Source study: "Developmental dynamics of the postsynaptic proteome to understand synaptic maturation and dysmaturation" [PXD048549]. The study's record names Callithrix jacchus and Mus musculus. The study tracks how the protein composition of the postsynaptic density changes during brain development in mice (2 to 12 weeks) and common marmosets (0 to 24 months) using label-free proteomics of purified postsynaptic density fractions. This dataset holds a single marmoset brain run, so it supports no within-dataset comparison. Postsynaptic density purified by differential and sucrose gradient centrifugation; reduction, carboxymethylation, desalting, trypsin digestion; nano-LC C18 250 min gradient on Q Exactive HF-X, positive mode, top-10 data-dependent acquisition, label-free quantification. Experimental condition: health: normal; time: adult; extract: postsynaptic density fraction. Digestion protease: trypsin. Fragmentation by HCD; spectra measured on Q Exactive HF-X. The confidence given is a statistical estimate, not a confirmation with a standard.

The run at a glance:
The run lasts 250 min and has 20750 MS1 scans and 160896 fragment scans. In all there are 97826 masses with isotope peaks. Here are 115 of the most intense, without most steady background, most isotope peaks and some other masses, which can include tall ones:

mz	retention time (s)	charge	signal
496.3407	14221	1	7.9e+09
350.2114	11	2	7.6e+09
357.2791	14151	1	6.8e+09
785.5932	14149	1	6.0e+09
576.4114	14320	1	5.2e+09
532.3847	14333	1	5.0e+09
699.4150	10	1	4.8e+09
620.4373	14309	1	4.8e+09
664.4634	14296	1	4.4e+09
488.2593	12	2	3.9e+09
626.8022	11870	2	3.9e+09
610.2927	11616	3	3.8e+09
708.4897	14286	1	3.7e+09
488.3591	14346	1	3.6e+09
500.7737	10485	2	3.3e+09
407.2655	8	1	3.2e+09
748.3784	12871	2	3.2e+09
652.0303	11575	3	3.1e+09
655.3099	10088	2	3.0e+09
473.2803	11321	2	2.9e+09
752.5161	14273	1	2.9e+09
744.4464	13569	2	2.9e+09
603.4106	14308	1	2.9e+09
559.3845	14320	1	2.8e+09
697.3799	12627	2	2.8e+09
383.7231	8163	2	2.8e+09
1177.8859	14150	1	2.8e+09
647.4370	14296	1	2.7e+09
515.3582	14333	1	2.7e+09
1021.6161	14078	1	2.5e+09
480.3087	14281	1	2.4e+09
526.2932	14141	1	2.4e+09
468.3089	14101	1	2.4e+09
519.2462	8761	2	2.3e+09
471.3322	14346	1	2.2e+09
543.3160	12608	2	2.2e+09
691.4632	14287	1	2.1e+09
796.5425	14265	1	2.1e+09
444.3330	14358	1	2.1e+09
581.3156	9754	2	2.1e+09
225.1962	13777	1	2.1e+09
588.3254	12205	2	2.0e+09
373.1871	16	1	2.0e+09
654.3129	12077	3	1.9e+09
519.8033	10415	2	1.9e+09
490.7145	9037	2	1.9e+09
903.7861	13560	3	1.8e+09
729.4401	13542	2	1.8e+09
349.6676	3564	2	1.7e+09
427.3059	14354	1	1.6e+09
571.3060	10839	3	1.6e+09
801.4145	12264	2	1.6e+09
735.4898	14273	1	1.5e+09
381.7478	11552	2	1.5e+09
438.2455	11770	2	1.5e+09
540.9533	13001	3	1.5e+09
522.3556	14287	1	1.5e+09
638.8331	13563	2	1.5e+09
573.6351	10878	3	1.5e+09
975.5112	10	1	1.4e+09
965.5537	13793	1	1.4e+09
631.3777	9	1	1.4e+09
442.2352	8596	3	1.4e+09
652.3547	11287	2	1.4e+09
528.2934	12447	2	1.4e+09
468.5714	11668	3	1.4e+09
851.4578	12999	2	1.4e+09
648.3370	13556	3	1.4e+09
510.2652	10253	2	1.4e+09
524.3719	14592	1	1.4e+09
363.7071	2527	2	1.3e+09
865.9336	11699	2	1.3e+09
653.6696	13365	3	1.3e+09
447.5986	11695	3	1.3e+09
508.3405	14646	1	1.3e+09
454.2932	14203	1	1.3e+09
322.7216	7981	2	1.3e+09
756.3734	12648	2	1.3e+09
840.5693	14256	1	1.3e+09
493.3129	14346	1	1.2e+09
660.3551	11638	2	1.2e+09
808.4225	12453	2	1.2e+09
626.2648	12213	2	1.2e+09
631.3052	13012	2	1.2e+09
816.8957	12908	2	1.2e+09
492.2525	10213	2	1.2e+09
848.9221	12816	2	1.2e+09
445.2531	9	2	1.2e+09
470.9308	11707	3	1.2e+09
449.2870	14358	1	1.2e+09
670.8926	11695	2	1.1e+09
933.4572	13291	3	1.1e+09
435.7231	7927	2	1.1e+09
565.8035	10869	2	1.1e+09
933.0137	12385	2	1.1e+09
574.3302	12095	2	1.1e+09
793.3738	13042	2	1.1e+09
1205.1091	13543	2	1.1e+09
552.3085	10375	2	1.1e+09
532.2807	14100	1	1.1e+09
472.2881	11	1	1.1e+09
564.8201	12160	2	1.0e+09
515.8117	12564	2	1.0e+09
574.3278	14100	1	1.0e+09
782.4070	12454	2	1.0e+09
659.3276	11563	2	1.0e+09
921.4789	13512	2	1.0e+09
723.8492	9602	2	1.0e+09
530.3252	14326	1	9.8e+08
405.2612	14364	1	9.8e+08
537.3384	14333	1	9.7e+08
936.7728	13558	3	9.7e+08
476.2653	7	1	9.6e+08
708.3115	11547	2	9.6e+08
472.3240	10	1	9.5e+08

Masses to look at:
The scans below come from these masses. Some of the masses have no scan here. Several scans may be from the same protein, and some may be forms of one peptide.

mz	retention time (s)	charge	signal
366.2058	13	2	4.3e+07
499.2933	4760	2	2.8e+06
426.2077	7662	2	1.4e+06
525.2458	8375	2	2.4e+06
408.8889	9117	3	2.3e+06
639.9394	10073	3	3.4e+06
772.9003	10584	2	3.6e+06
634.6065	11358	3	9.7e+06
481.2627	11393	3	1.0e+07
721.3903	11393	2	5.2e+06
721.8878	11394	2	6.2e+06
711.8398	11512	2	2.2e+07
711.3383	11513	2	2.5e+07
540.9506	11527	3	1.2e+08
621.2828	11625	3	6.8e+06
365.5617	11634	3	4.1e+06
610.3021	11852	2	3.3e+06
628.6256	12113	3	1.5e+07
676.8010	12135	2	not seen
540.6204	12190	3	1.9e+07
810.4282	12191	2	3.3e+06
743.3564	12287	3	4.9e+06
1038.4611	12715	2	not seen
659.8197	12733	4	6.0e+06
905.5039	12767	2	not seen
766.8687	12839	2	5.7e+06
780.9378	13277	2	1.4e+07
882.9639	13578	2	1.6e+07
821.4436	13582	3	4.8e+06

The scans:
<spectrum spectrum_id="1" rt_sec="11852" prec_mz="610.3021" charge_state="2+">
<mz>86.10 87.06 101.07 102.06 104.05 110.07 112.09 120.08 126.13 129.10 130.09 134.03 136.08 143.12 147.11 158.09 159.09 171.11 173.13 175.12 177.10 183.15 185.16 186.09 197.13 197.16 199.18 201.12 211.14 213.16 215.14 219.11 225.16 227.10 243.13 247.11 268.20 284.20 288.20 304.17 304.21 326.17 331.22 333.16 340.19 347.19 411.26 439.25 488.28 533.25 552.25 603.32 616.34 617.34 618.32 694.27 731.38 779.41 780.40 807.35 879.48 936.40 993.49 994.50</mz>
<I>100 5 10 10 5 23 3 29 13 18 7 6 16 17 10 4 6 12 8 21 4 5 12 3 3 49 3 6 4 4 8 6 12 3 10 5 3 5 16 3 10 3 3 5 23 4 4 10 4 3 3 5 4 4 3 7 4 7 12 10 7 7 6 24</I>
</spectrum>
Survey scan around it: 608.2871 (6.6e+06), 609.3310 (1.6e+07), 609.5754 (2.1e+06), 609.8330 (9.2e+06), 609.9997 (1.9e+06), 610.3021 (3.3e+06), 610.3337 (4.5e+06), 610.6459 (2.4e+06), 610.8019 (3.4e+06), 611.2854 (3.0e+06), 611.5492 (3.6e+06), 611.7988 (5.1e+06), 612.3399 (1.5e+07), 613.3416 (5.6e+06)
Putative IDs:
1. GLLELC(cm)ADAEK (prob. 90%)
Protein: WD repeat-containing protein 7 (WDR7, U3CN20)
Peak annotations: 86.10 = immonium L/I | 102.06 = immonium E | 129.10 = y1-H2O | 130.09 = y1-NH3 | 143.12 = a2 | 147.11 = y1 | 171.11 = b2 | 284.20 = b3 | 347.19 = y3 | 533.25 = y5 | 694.27 = y6 | 807.35 = y7 | 936.40 = y8

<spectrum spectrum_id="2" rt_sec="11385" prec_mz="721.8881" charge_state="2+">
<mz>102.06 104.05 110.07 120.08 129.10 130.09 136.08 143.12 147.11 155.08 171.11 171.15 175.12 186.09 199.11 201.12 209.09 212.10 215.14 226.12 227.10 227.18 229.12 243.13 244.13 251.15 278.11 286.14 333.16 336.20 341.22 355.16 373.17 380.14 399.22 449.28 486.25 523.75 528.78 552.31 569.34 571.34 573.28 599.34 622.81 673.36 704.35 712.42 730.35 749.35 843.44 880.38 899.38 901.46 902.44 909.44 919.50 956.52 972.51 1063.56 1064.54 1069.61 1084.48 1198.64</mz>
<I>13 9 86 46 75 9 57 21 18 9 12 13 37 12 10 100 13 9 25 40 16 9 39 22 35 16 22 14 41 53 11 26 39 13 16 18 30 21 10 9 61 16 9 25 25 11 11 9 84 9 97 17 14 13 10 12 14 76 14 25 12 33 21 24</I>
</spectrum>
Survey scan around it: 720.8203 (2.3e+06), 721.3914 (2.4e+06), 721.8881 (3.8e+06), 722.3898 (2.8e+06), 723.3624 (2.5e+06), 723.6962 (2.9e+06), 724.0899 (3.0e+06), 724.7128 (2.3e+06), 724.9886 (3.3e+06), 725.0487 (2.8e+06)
Putative IDs:
1. DKELLIC(cm)PPVTR at M+1 (prob. 99%)
Protein: WD repeat-containing protein 7 (WDR7, U3CN20)
Peak annotations: 102.06 = immonium E | 175.12 = y1 | 226.12 = b2-H2O | 227.10 = b2-NH3 | 244.13 = b2 | 355.16 = b3-H2O | 373.17 = b3 | 486.25 = b4 | 552.31 = y5-NH3 | 569.34 = y5 | 571.34 = a5 | 599.34 = b5 | 712.42 = b6 | 730.35 = y6 | 843.44 = y7 | 956.52 = y8 | 1069.61 = y9 | 1198.64 = y10

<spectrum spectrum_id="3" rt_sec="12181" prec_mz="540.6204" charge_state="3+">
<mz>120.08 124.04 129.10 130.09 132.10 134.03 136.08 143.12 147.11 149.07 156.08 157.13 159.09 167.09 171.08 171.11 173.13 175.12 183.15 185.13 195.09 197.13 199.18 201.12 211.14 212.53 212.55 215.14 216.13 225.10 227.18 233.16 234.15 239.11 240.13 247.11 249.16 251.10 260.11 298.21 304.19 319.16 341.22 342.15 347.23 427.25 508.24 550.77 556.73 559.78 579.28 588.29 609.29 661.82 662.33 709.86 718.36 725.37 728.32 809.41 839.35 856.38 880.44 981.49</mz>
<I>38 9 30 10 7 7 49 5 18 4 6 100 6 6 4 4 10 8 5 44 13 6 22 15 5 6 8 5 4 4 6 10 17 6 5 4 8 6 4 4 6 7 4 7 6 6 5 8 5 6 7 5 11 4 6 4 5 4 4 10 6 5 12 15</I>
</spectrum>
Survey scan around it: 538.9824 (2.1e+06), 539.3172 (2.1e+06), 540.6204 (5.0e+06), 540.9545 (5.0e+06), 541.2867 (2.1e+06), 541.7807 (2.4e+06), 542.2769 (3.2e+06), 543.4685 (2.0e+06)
Putative IDs:
1. ALLFGHTASITC(cm)LSK (prob. 99%)
Protein: WD repeat-containing protein 7 (WDR7, U3CN20)
Peak annotations: 120.08 = immonium F | 129.10 = y1-H2O | 130.09 = y1-NH3 | 147.11 = y1 | 157.13 = a2 | 167.09 = GH-CO internal | 173.13 = SI-CO internal | 185.13 = b2 | 195.09 = GH internal | 197.13 = IT-H2O internal | 199.18 = LL-CO internal | 201.12 = SI internal | 215.14 = IT internal | 216.13 = y2-H2O | 227.18 = LL internal | 234.15 = y2 | 239.11 = HT internal | 298.21 = b3 | 342.15 = FGH internal | 347.23 = y3 | 508.24 = y4 | 550.77 = y10-H2O 2+ | 559.78 = y10 2+ | 579.28 = y11-H2O 2+ | 588.29 = y11 2+ | 609.29 = y5 | 661.82 = y12 2+ | 662.33 = y12 2+ iso1 | 718.36 = y13 2+ | 809.41 = y7 | 880.44 = y8 | 981.49 = y9

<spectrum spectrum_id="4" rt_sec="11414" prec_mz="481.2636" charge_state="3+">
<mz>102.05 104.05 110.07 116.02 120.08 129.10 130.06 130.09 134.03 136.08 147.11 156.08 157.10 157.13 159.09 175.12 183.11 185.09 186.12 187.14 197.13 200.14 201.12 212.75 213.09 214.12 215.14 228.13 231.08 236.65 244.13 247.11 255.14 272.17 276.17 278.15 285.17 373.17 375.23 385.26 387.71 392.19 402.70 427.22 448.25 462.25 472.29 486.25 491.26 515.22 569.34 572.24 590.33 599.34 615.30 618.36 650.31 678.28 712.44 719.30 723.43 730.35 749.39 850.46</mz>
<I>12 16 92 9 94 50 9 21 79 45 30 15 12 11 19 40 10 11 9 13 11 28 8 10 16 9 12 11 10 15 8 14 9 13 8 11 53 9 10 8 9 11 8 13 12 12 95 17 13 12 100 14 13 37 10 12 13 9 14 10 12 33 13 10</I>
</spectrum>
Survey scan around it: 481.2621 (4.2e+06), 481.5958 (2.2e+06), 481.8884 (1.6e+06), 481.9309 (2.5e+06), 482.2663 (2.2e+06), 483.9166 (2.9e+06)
Putative IDs:
1. DKELLIC(cm)PPVTR (prob. 99%)
Protein: WD repeat-containing protein 7 (WDR7, U3CN20)
Peak annotations: 102.05 = immonium E | 175.12 = y1 | 228.13 = y4-NH3 2+ | 236.65 = y4 2+ | 244.13 = b2 | 276.17 = y2 | 285.17 = y5 2+ | 373.17 = b3 | 375.23 = y3 | 472.29 = y4 | 486.25 = b4 | 569.34 = y5 | 599.34 = b5 | 730.35 = y6

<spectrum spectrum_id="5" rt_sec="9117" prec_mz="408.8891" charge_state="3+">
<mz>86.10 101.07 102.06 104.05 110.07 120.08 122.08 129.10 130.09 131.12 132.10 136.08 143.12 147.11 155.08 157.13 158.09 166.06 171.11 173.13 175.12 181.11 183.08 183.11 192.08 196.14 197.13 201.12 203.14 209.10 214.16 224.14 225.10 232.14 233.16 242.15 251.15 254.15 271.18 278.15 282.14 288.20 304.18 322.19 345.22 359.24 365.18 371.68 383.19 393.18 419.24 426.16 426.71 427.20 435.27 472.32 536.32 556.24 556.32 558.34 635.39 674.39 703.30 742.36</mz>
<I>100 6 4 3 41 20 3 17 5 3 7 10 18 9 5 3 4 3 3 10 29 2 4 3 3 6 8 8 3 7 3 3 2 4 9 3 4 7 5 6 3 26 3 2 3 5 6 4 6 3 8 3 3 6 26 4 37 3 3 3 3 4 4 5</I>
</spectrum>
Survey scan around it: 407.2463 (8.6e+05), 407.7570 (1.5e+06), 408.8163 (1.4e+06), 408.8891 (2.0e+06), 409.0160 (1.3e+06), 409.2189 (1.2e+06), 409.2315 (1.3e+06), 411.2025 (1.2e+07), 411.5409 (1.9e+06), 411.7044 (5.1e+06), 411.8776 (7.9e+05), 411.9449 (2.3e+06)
Putative IDs:
1. QLLQGEHMLR (prob. 98%)
Protein: WD repeat-containing protein 7 (WDR7, U3CN20)
Peak annotations: 86.10 = immonium L/I | 101.07 = a1 | 102.06 = immonium E | 104.05 = immonium M | 110.07 = immonium H | 158.09 = y1-NH3 | 175.12 = y1 | 214.16 = a2 | 224.14 = b2-H2O | 242.15 = b2 | 271.18 = y2-NH3 | 288.20 = y2 | 371.68 = y6 2+ | 419.24 = y3 | 426.71 = y7-H2O 2+ | 427.20 = y7-NH3 2+ | 742.36 = y6

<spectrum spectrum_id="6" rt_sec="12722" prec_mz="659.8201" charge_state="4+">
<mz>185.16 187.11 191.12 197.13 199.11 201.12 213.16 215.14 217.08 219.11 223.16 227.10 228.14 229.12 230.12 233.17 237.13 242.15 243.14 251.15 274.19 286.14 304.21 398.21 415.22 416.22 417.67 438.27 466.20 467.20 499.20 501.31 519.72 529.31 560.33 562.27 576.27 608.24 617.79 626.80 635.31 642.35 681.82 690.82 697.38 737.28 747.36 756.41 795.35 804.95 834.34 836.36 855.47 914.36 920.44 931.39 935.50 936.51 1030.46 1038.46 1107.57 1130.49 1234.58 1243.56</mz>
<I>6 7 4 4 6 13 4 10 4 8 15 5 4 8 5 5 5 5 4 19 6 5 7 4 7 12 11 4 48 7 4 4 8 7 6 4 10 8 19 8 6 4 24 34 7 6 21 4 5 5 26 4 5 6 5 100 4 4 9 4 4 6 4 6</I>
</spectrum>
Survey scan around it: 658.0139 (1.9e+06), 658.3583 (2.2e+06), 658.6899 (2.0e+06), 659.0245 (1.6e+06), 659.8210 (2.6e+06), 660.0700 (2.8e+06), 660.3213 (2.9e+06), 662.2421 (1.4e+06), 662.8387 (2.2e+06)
Putative IDs:
1. HIFC(cm)VHGGEITQLLVPPENC(cm)SAR (prob. 99%)
Protein: WD repeat-containing protein 7 (WDR7, U3CN20)
Peak annotations: 185.16 = LV-CO internal | 197.13 = VP internal | 199.11 = PE-CO internal | 213.16 = LV internal | 215.14 = IT internal | 223.16 = a2 | 227.10 = PE internal | 242.15 = QL internal | 243.14 = EI internal | 251.15 = b2 | 398.21 = b3 | 417.67 = y7 2+ | 466.20 = y8 2+ | 519.72 = b9 2+ | 576.27 = b10 2+ | 608.24 = y5 | 617.79 = b11-H2O 2+ | 626.80 = b11 2+ | 681.82 = b12-H2O 2+ | 690.82 = b12 2+ | 737.28 = y6 | 747.36 = b13 2+ | 795.35 = b6 | 834.34 = y7 | 914.36 = y8-NH3 | 931.39 = y8 | 1030.46 = y9 | 1038.46 = b9 | 1234.58 = b11-H2O

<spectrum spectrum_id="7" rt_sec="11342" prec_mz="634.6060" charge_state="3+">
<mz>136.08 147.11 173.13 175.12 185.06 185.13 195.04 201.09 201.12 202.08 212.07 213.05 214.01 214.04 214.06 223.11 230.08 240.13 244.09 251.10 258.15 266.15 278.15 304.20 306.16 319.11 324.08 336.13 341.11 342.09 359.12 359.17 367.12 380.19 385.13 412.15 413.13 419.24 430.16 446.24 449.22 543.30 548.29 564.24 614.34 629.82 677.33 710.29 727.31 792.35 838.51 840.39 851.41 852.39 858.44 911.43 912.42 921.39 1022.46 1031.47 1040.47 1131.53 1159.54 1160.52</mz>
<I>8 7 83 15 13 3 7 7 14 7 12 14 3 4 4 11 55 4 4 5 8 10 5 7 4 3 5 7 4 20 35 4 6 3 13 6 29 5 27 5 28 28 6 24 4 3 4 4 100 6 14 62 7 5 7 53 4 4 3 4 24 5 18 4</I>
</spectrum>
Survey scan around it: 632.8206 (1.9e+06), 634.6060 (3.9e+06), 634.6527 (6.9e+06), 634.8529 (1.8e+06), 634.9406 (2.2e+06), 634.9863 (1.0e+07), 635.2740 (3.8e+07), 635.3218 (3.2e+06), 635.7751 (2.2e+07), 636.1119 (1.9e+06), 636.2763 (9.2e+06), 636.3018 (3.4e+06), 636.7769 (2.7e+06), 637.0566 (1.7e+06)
Putative IDs:
1. EHLLDDEEEDEEIMR (prob. 90%)
Protein: WD repeat-containing protein 7 (WDR7, U3CN20)
Peak annotations: 175.12 = y1 | 306.16 = y2 | 380.19 = b3 | 419.24 = y3 | 548.29 = y4 | 677.33 = y5 | 792.35 = y6 | 921.39 = y7

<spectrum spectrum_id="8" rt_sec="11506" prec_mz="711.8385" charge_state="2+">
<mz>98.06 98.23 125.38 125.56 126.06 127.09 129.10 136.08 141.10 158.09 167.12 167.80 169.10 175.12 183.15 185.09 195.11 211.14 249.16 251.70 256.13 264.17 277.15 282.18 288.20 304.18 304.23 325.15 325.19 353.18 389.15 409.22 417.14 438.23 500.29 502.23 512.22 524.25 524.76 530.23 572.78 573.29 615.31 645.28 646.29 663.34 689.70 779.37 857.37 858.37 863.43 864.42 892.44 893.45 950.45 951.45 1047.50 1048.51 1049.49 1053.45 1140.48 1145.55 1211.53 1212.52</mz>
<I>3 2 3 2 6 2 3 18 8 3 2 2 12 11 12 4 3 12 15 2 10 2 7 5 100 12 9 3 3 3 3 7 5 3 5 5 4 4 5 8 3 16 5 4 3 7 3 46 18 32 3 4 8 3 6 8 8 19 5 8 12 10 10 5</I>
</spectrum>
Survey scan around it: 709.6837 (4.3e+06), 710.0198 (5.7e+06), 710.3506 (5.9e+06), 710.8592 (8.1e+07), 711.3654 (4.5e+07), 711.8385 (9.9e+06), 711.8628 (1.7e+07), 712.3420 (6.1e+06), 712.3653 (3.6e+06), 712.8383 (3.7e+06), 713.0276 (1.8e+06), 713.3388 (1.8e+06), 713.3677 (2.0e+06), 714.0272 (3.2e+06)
Putative IDs:
1. LPASC(cm)LPASDSFR at M+1 (prob. 99%)
Protein: WD repeat-containing protein 7 (WDR7, U3CN20)
Peak annotations: 158.09 = y1-NH3 | 175.12 = y1 | 183.15 = a2 | 211.14 = b2 | 256.13 = PAS internal | 264.17 = b3-H2O | 282.18 = b3 | 409.22 = y3 | 502.23 = a5 | 512.22 = b5-H2O | 524.25 = y4 | 530.23 = b5 | 646.29 = y12-NH3 2+ | 779.37 = y7 | 892.44 = y8 | 1053.45 = y9 | 1211.53 = y11

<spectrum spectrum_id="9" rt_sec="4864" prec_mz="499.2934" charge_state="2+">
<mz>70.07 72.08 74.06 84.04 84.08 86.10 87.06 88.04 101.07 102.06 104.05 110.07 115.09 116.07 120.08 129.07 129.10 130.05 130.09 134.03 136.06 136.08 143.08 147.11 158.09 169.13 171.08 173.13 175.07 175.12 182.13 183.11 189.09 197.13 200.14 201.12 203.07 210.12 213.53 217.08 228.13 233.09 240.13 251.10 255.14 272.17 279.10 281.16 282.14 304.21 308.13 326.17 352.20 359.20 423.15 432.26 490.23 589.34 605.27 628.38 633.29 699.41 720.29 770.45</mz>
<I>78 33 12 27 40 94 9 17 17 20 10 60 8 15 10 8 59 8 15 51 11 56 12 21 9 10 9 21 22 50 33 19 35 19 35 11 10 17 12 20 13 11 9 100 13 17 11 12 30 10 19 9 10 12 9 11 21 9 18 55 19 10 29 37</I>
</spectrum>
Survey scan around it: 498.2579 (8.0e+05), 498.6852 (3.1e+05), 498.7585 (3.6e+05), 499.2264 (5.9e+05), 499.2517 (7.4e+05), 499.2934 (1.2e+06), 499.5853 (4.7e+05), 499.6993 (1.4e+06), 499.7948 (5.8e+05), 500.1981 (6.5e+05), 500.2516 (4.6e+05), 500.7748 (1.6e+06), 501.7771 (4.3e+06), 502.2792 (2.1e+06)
Putative IDs:
1. QVAAPVVSAR (prob. 99%)
Protein: WD repeat-containing protein 7 (WDR7, U3CN20)
Peak annotations: 70.07 = immonium P | 72.08 = immonium V | 84.04 = immonium Q-NH3 | 101.07 = a1 | 158.09 = y1-NH3 | 175.12 = y1 | 200.14 = a2 | 210.12 = b2-H2O | 228.13 = b2 | 240.13 = AAP internal | 281.16 = b3-H2O | 282.14 = b3-NH3 | 352.20 = b4-H2O | 432.26 = y4 | 628.38 = y6 | 699.41 = y7 | 770.45 = y8

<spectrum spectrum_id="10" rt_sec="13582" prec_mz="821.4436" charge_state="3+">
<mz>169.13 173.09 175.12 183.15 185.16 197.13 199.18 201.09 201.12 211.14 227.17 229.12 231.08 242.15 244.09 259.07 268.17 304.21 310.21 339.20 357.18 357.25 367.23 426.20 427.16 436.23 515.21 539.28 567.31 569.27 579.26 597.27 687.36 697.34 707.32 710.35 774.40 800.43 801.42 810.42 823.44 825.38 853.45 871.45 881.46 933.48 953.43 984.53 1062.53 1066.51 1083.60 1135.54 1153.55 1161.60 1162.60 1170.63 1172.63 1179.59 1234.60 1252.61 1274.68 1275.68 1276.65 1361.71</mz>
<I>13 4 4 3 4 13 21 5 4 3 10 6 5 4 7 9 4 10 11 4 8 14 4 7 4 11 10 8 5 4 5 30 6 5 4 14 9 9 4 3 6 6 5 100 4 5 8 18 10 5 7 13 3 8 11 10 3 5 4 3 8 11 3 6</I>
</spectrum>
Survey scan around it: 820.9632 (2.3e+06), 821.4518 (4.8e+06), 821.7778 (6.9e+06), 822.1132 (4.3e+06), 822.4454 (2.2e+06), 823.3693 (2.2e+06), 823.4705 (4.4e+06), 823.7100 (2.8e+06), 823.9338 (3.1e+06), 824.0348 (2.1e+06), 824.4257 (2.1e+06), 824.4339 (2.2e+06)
Putative IDs:
1. LIPC(cm)PAGIIDQLSVIPSSNEPLK (prob. 99%)
Protein: WD repeat-containing protein 7 (WDR7, U3CN20)
Peak annotations: 183.15 = IP-CO internal | 199.18 = a2 | 201.12 = LS internal | 211.14 = IP internal | 227.17 = b2 | 229.12 = ID internal | 231.08 = PC(cm)-CO internal | 242.15 = QL internal | 244.09 = DQ internal | 259.07 = PC(cm) internal | 310.21 = VIP internal | 339.20 = PAGI internal | 357.18 = IDQ internal | 357.25 = y3 | 427.16 = PC(cm)PA internal | 436.23 = y8 2+ | 515.21 = PSSNE internal | 567.31 = PAGIID internal | 597.27 = PC(cm)PAGI internal | 687.36 = y6 | 710.35 = b7 | 774.40 = y7 | 823.44 = b8 | 853.45 = y8-H2O | 871.45 = y8 | 984.53 = y9 | 1083.60 = y10 | 1161.60 = b11-H2O | 1162.60 = b11-H2O iso1 | 1170.63 = y11 | 1179.59 = b11 | 1274.68 = b12-H2O | 1275.68 = b12-H2O iso1 | 1361.71 = b13-H2O

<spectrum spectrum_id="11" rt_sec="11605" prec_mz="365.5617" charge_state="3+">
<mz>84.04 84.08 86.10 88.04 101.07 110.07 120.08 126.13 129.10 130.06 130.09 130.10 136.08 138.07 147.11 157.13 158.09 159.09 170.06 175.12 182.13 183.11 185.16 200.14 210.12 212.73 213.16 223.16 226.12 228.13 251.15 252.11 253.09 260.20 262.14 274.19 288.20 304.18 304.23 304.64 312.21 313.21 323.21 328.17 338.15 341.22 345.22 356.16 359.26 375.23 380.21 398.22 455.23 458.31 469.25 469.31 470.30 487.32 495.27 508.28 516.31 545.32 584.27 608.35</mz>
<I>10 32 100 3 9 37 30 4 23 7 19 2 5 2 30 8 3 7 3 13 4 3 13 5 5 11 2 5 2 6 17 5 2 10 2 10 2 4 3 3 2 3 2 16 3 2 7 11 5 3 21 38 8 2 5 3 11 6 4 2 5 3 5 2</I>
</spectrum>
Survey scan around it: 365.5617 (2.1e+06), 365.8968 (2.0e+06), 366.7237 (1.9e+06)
Putative IDs:
1. HLFPIQVIK (prob. 99%)
Protein: WD repeat-containing protein 7 (WDR7, U3CN20)
Peak annotations: 84.04 = immonium Q-NH3 | 84.08 = immonium K-NH3 | 86.10 = immonium L/I | 101.07 = immonium Q | 110.07 = immonium H | 120.08 = immonium F | 129.10 = y1-H2O | 130.09 = y1-NH3 | 147.11 = y1 | 185.16 = VI-CO internal | 200.14 = QV-CO internal | 213.16 = VI internal | 223.16 = a2 | 228.13 = QV internal | 251.15 = b2 | 260.20 = y2 | 341.22 = IQV internal | 359.26 = y3 | 380.21 = b3-H2O | 398.22 = b3 | 469.31 = y4-H2O | 470.30 = y4-NH3 | 487.32 = y4 | 495.27 = b4 | 608.35 = b5

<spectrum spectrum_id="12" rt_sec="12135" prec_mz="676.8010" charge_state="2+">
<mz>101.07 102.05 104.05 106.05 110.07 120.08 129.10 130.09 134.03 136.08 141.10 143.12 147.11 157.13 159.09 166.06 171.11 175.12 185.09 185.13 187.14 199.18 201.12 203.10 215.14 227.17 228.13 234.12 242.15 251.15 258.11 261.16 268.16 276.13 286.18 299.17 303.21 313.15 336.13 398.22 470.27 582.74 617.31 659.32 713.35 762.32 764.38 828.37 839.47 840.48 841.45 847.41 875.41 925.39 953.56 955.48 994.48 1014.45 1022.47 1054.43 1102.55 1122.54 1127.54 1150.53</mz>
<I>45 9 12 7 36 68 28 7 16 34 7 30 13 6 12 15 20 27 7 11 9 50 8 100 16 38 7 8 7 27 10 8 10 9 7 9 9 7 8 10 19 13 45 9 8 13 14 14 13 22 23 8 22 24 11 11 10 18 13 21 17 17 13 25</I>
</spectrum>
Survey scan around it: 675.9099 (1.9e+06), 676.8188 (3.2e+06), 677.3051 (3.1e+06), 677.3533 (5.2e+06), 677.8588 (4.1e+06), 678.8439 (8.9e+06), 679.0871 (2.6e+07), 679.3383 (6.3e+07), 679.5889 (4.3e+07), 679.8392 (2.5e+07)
Putative IDs:
1. GLQEC(cm)FPAIC(cm)R (prob. 99%)
Protein: WD repeat-containing protein 7 (WDR7, U3CN20)
Peak annotations: 101.07 = immonium Q | 102.05 = immonium E | 120.08 = immonium F | 143.12 = a2 | 171.11 = b2 | 175.12 = y1 | 299.17 = b3 | 336.13 = y2 | 582.74 = y9-H2O 2+ | 617.31 = y5 | 764.38 = y6 | 925.39 = y7 | 1054.43 = y8
Probably mixed in: LIIWDSYTTNK/2 at m/z 677.36, with 147.11 = y1 | 227.17 = b2 | 261.16 = y2 | 713.35 = y6 | 828.37 = y7 | 1014.45 = y8 | 1127.54 = y9

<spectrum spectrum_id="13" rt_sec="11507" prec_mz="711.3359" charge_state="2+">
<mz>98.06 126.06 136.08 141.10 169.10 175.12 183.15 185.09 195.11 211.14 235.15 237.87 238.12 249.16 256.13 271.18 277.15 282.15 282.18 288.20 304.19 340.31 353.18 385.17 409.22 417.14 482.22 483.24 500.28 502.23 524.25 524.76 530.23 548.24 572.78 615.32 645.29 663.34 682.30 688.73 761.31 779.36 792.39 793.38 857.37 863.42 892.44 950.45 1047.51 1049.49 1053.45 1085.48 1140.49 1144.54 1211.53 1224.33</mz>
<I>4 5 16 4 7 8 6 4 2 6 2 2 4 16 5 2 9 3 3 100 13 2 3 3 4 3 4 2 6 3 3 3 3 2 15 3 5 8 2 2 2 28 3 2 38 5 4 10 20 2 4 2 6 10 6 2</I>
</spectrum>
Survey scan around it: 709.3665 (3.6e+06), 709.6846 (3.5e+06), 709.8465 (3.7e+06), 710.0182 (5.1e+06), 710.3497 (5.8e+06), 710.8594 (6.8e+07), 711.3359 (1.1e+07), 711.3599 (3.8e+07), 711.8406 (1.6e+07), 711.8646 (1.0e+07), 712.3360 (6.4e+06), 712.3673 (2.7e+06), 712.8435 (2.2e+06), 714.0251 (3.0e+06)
Putative IDs:
1. LPASC(cm)LPASDSFR (prob. 90%)
Protein: WD repeat-containing protein 7 (WDR7, U3CN20)
Peak annotations: 175.12 = y1 | 183.15 = a2 | 211.14 = b2 | 282.18 = b3 | 409.22 = y3 | 502.23 = a5 | 524.25 = y4 | 530.23 = b5 | 779.36 = y7 | 793.38 = b8-H2O | 892.44 = y8 | 1053.45 = y9 | 1140.49 = y10 | 1211.53 = y11

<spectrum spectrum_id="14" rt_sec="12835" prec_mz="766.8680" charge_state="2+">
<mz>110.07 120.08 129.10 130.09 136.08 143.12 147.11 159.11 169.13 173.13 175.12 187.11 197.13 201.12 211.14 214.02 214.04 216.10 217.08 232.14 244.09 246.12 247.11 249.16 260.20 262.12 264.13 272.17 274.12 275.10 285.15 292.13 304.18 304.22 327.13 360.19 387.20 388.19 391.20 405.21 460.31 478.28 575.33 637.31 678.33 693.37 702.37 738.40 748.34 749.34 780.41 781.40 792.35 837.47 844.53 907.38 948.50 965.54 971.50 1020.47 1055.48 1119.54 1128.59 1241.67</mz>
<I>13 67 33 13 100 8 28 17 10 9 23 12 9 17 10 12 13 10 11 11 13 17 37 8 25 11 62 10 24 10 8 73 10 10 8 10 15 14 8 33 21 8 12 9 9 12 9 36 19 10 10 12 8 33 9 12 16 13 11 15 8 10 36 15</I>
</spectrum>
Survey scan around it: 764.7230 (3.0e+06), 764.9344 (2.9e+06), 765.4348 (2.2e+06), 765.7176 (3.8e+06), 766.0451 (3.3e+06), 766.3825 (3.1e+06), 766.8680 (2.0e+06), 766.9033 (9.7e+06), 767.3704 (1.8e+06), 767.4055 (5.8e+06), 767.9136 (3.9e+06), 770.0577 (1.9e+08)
Putative IDs:
1. GLNEVLDEVC(cm)LDR (prob. 85%)
2. something else (prob. 15%)
Protein: WD repeat-containing protein 7 (WDR7, U3CN20)
Peak annotations: 143.12 = a2 | 175.12 = y1 | 285.15 = b3 | 792.35 = y6 | 907.38 = y7 | 1020.47 = y8 | 1119.54 = y9

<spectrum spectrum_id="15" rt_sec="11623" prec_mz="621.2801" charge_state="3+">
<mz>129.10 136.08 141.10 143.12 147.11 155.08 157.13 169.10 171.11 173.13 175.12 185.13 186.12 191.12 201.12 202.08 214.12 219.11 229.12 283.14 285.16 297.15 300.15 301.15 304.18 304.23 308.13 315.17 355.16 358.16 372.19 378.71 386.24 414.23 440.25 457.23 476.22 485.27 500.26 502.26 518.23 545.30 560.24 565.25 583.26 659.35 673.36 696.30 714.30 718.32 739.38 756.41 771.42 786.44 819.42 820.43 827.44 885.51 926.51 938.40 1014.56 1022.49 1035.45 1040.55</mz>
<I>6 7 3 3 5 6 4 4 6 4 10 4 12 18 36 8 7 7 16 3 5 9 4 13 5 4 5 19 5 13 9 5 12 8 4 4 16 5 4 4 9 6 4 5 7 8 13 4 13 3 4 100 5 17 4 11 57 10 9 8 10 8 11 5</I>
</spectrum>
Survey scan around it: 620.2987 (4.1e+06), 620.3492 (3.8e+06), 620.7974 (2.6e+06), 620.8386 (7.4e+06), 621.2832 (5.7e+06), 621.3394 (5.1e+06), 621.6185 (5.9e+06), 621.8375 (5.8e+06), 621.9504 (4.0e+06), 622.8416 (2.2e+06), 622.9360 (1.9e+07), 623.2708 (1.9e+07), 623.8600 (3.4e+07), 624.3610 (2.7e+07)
Putative IDs:
1. GGHMSLMLPGYNQPAC(cm)K (prob. 90%)
Protein: WD repeat-containing protein 7 (WDR7, U3CN20)
Peak annotations: 129.10 = y1-H2O | 136.08 = immonium Y | 147.11 = y1 | 308.13 = y2 | 476.22 = y4 | 518.23 = y9 2+ | 565.25 = b6-H2O | 583.26 = b6 | 696.30 = b7-H2O | 714.30 = b7 | 718.32 = y6 | 938.40 = y8 | 1035.45 = y9
Probably mixed in: LSNVAPPC(cm)ILR/2 at m/z 620.84, with 175.12 = y1 | 201.12 = b2 | 315.17 = b3 | 414.23 = b4 | 485.27 = b5 | 659.35 = y5 | 756.41 = y6 | 827.44 = y7 | 926.51 = y8

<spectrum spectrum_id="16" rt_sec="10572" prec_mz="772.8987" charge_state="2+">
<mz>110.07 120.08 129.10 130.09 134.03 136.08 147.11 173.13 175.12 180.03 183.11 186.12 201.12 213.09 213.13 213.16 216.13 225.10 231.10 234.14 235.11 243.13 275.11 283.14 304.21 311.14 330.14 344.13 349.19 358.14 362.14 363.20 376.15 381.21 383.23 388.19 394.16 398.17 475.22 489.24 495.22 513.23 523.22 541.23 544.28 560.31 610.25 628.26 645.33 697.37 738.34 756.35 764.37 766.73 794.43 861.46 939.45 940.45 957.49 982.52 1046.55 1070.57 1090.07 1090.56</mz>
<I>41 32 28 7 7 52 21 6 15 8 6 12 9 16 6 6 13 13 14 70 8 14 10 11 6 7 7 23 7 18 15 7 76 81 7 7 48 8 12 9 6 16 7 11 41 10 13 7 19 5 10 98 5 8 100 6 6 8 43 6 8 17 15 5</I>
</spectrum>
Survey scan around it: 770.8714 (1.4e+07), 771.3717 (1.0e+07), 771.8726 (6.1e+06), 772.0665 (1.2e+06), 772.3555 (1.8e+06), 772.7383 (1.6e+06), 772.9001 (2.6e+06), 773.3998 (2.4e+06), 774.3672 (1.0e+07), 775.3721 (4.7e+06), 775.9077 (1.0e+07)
Putative IDs:
1. VTC(cm)LLYPHQVSAR (prob. 99%)
Protein: WD repeat-containing protein 7 (WDR7, U3CN20)
Peak annotations: 110.07 = immonium H | 136.08 = immonium Y | 173.13 = a2 | 175.12 = y1 | 183.11 = b2-H2O | 201.12 = b2 | 344.13 = b3-H2O | 349.19 = y6 2+ | 362.14 = b3 | 388.19 = C(cm)LL internal | 475.22 = b4 | 489.24 = TC(cm)LL internal | 560.31 = y5 | 697.37 = y6 | 794.43 = y7 | 940.45 = y8-NH3 | 957.49 = y8 | 1070.57 = y9

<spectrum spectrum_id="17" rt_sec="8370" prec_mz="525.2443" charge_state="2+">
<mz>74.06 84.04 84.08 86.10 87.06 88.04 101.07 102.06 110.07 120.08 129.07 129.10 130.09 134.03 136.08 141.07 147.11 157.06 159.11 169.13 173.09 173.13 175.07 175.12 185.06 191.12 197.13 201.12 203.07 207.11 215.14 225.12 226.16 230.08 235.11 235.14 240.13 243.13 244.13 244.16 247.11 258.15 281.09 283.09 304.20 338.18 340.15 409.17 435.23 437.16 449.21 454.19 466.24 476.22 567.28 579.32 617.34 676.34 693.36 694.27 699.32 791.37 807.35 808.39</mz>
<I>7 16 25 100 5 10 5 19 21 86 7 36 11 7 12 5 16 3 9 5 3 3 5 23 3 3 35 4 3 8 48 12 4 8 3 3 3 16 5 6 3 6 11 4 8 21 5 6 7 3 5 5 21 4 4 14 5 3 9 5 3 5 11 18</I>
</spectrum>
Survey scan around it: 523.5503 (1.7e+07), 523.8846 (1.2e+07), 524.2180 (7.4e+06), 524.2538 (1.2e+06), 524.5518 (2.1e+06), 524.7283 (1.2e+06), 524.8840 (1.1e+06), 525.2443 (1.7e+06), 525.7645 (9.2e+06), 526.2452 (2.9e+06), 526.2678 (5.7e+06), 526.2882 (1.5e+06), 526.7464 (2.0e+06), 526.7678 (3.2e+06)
Putative IDs:
1. LELC(cm)ADAEK (prob. 40%)
2. EILEGC(cm)AEK (prob. 5%)
3. something else (prob. 55%)
Another sequence also explains some of the peaks.
Protein: WD repeat-containing protein 7 (WDR7, U3CN20), if the peptide is right
Peak annotations for the leading candidate: 84.04 = immonium E-H2O | 84.08 = immonium K-NH3 | 86.10 = immonium L/I | 88.04 = immonium D | 102.06 = immonium E | 129.10 = y1-H2O | 130.09 = y1-NH3 | 147.11 = y1 | 215.14 = a2 | 225.12 = b2-H2O | 243.13 = b2 | 258.15 = y2-H2O | 694.27 = y6 | 807.35 = y7

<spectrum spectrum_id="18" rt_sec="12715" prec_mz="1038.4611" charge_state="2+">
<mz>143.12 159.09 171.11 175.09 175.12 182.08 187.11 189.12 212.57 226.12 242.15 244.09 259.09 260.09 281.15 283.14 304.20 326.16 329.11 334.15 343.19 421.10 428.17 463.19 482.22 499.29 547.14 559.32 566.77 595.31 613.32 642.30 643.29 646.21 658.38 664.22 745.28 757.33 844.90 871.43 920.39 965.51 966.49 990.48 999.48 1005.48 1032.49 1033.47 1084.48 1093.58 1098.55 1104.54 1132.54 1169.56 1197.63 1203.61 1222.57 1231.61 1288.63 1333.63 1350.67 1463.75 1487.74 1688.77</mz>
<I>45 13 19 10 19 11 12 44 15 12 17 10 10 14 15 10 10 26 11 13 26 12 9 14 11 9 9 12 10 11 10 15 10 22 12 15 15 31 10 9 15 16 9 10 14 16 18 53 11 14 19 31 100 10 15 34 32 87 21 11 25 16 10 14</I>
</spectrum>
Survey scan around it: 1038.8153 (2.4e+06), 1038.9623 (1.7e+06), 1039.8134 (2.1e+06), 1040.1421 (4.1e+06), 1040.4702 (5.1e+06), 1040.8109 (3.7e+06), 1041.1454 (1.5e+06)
Putative IDs:
1. WRPSDDYLVVGC(cm)SDGSVY (prob. 99%)
Protein: WD repeat-containing protein 7 (WDR7, U3CN20)
Peak annotations: 159.09 = immonium W | 182.08 = y1 | 260.09 = SDG internal | 281.15 = y2 | 326.16 = b2-NH3 | 343.19 = b2 | 421.10 = GC(cm)SD internal | 566.77 = b9 2+ | 642.30 = b5 | 757.33 = b6 | 920.39 = b7 | 1005.48 = a8 | 1033.47 = b8 | 1104.54 = a9 | 1132.54 = b9 | 1203.61 = a10 | 1231.61 = b10 | 1288.63 = b11

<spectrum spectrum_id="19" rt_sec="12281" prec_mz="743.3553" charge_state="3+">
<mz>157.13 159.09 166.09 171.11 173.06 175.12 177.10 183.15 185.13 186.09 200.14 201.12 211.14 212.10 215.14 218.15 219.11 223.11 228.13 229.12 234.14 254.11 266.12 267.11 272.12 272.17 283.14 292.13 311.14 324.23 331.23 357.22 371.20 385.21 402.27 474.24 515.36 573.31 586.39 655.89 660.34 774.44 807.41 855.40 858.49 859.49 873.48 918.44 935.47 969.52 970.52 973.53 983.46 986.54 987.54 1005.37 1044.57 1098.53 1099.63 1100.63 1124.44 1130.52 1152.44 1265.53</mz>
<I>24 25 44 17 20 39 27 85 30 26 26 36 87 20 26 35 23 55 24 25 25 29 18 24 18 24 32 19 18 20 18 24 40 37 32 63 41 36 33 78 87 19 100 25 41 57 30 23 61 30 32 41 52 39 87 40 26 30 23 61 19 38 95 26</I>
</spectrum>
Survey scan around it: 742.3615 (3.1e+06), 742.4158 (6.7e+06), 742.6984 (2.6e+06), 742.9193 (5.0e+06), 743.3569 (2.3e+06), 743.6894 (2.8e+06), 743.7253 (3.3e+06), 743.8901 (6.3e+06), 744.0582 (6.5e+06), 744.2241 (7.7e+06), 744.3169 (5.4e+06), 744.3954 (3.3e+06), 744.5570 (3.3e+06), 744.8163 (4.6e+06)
Putative IDs:
1. LAC(cm)THTGIQFYQFSVGNQR (prob. 99%)
Protein: WD repeat-containing protein 7 (WDR7, U3CN20)
Peak annotations: 157.13 = a2 | 175.12 = y1 | 185.13 = b2 | 474.24 = y4 | 573.31 = y5 | 660.34 = y6 | 807.41 = y7 | 855.40 = b8 | 918.44 = y8-NH3 | 935.47 = y8 | 983.46 = b9 | 1098.53 = y9 | 1130.52 = b10

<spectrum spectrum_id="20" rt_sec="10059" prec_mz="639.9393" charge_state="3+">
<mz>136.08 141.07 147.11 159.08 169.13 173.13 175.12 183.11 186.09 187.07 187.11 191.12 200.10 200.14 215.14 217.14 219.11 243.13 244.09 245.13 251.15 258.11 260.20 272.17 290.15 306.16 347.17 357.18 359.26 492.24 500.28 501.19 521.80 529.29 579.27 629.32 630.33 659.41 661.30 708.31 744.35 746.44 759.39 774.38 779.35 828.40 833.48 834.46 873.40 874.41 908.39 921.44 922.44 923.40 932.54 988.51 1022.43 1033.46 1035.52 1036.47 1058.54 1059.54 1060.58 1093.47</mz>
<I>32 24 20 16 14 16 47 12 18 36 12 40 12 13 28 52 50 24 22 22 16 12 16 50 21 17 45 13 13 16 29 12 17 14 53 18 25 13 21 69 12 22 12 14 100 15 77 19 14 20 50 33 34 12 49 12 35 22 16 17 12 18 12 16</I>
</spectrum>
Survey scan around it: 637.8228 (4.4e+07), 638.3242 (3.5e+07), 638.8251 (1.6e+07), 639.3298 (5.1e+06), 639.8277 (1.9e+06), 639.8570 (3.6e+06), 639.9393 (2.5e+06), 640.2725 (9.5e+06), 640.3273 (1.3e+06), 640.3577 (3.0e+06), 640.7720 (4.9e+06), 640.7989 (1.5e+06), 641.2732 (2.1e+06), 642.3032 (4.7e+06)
Putative IDs:
1. EHLLDDEEEDEEIM(ox)R (prob. 50%)
2. something else (prob. 50%)
Protein: WD repeat-containing protein 7 (WDR7, U3CN20), if the peptide is right
Peak annotations: 175.12 = y1 | 347.17 = y5 2+ | 500.28 = y4-CH4SO | 629.32 = y5-CH4SO | 873.40 = y7-CH4SO

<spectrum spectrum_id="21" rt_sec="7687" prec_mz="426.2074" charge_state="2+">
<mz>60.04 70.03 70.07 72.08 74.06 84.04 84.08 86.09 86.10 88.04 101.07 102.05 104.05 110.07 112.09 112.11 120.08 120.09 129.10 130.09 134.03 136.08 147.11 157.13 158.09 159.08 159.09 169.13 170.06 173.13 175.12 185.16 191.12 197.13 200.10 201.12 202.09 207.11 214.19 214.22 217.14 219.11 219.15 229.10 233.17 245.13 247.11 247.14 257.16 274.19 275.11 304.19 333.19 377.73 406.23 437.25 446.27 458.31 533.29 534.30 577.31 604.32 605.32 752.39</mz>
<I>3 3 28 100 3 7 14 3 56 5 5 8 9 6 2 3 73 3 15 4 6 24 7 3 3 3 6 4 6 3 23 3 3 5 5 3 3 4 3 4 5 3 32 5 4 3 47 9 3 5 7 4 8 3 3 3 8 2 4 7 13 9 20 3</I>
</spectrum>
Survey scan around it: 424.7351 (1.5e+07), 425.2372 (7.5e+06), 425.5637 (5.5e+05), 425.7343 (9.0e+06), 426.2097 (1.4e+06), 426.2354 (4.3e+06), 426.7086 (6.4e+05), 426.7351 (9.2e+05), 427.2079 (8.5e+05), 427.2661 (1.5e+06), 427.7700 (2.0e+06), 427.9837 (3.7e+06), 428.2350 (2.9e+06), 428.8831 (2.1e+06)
Putative IDs:
1. C(cm)IMLASR (prob. 95%)
Protein: WD repeat-containing protein 7 (WDR7, U3CN20) (or a close relative)
Peak annotations: 60.04 = immonium S | 86.10 = immonium L/I | 104.05 = immonium M | 112.09 = immonium R-NH3 | 134.03 = a1 | 158.09 = y1-NH3 | 175.12 = y1 | 245.13 = y2-NH3 | 247.11 = a2 | 275.11 = b2 | 333.19 = y3 | 446.27 = y4 | 577.31 = y5

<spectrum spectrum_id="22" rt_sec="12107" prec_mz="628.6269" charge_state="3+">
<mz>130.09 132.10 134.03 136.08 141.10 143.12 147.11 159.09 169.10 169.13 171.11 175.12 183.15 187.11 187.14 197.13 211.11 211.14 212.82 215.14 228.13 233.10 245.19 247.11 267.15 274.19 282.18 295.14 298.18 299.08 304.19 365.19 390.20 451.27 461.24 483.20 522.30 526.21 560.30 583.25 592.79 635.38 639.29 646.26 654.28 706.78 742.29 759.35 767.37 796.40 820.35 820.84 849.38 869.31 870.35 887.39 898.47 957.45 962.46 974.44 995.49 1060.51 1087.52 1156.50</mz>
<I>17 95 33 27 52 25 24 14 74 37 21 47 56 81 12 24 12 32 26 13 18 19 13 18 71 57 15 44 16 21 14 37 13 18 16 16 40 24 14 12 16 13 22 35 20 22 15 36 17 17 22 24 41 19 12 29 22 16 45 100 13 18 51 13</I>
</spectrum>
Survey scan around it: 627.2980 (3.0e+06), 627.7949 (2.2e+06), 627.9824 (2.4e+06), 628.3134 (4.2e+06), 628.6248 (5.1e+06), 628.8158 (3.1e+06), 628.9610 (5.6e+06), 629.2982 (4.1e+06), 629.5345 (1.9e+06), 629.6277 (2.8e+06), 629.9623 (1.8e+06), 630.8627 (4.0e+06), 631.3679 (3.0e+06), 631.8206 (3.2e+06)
Putative IDs:
1. VQHC(cm)IC(cm)SVASDHSVGLL (prob. 99%)
Protein: WD repeat-containing protein 7 (WDR7, U3CN20)
Peak annotations: 132.10 = y1 | 211.11 = b2-NH3 | 228.13 = b2 | 245.19 = y2 | 365.19 = b3 | 526.21 = b4 | 639.29 = b5 | 742.29 = b13 2+ | 820.35 = b15 2+ | 820.84 = b15 2+ iso1 | 869.31 = b7-H2O | 898.47 = y9

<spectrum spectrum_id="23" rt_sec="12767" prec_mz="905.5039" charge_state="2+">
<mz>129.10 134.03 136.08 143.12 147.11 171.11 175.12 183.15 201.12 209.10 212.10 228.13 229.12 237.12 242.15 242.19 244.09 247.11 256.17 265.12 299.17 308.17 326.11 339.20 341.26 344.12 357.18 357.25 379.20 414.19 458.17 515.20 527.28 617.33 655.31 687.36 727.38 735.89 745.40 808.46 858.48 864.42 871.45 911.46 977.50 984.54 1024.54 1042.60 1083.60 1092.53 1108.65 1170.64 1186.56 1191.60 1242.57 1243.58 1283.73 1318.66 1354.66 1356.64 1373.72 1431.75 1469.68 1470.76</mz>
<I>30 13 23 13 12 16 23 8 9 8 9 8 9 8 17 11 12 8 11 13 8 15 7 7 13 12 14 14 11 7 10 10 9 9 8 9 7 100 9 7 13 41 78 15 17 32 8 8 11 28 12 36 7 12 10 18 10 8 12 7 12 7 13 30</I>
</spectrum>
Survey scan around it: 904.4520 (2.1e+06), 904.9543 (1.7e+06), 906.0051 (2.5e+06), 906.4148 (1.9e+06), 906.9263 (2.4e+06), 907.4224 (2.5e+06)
Against scan 10, the neutral mass is about 652.32 Da lighter. Recurring here: that scan's y3, y6, y8, y9, y10 and y11. Moved by the same mass: scan 10's b11 to 527.28 (b5 here).
Putative IDs:
1. GIIDQLSVIPSSNEPLK (prob. 99%)
Protein: WD repeat-containing protein 7 (WDR7, U3CN20)
Peak annotations: 129.10 = y1-H2O | 143.12 = a2 | 147.11 = y1 | 171.11 = b2 | 242.19 = y2-H2O | 357.18 = IDQ internal | 357.25 = y3 | 527.28 = b5 | 687.36 = y6 | 808.46 = b8-H2O | 871.45 = y8 | 984.54 = y9 | 1083.60 = y10 | 1170.64 = y11 | 1283.73 = y12

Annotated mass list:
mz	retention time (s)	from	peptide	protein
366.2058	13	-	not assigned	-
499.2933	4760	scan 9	QVAAPVVSAR	WDR7
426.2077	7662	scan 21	C(cm)IMLASR	WDR7 (or a close relative)
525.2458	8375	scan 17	LELC(cm)ADAEK (only a guess)	WDR7, if the peptide is right
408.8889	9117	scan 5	QLLQGEHMLR	WDR7
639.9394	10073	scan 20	EHLLDDEEEDEEIM(ox)R (uncertain)	WDR7, if the peptide is right
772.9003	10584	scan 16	VTC(cm)LLYPHQVSAR	WDR7
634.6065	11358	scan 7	EHLLDDEEEDEEIMR	WDR7
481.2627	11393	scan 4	DKELLIC(cm)PPVTR	WDR7
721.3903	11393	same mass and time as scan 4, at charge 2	DKELLIC(cm)PPVTR	WDR7
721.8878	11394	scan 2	DKELLIC(cm)PPVTR at M+1	WDR7
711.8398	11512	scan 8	LPASC(cm)LPASDSFR at M+1	WDR7
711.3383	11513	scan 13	LPASC(cm)LPASDSFR	WDR7
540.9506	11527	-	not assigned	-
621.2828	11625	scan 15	GGHMSLMLPGYNQPAC(cm)K	WDR7
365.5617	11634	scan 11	HLFPIQVIK	WDR7
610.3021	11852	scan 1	GLLELC(cm)ADAEK	WDR7
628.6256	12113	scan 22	VQHC(cm)IC(cm)SVASDHSVGLL	WDR7
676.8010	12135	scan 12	GLQEC(cm)FPAIC(cm)R	WDR7
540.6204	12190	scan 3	ALLFGHTASITC(cm)LSK	WDR7
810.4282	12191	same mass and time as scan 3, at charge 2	ALLFGHTASITC(cm)LSK	WDR7
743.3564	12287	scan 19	LAC(cm)THTGIQFYQFSVGNQR	WDR7
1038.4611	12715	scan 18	WRPSDDYLVVGC(cm)SDGSVY	WDR7
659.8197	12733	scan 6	HIFC(cm)VHGGEITQLLVPPENC(cm)SAR	WDR7
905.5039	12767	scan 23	GIIDQLSVIPSSNEPLK	WDR7
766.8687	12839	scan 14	GLNEVLDEVC(cm)LDR	WDR7
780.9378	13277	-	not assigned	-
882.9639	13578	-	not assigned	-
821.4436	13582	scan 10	LIPC(cm)PAGIIDQLSVIPSSNEPLK	WDR7

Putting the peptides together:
- Scans 1, 2, 3, 4, 5, 6, 7, 8, 9, 10, 11, 12, 13, 14, 15, 16, 18, 19, 21, 22 and 23: 19 peptides of WD repeat-containing protein 7 (WDR7, U3CN20). These scans cover residues 58-72, 107-125, 285-297, 320-331, 386-408, 442-451, 467-479, 506-545, 552-585, 756-770, 811-823, 841-857, 949-958, 1224-1234 and 1345-1355 of its 1490 residues. 1 of the peptides could also come from a close relative. Scans 17 and 20 may belong here too.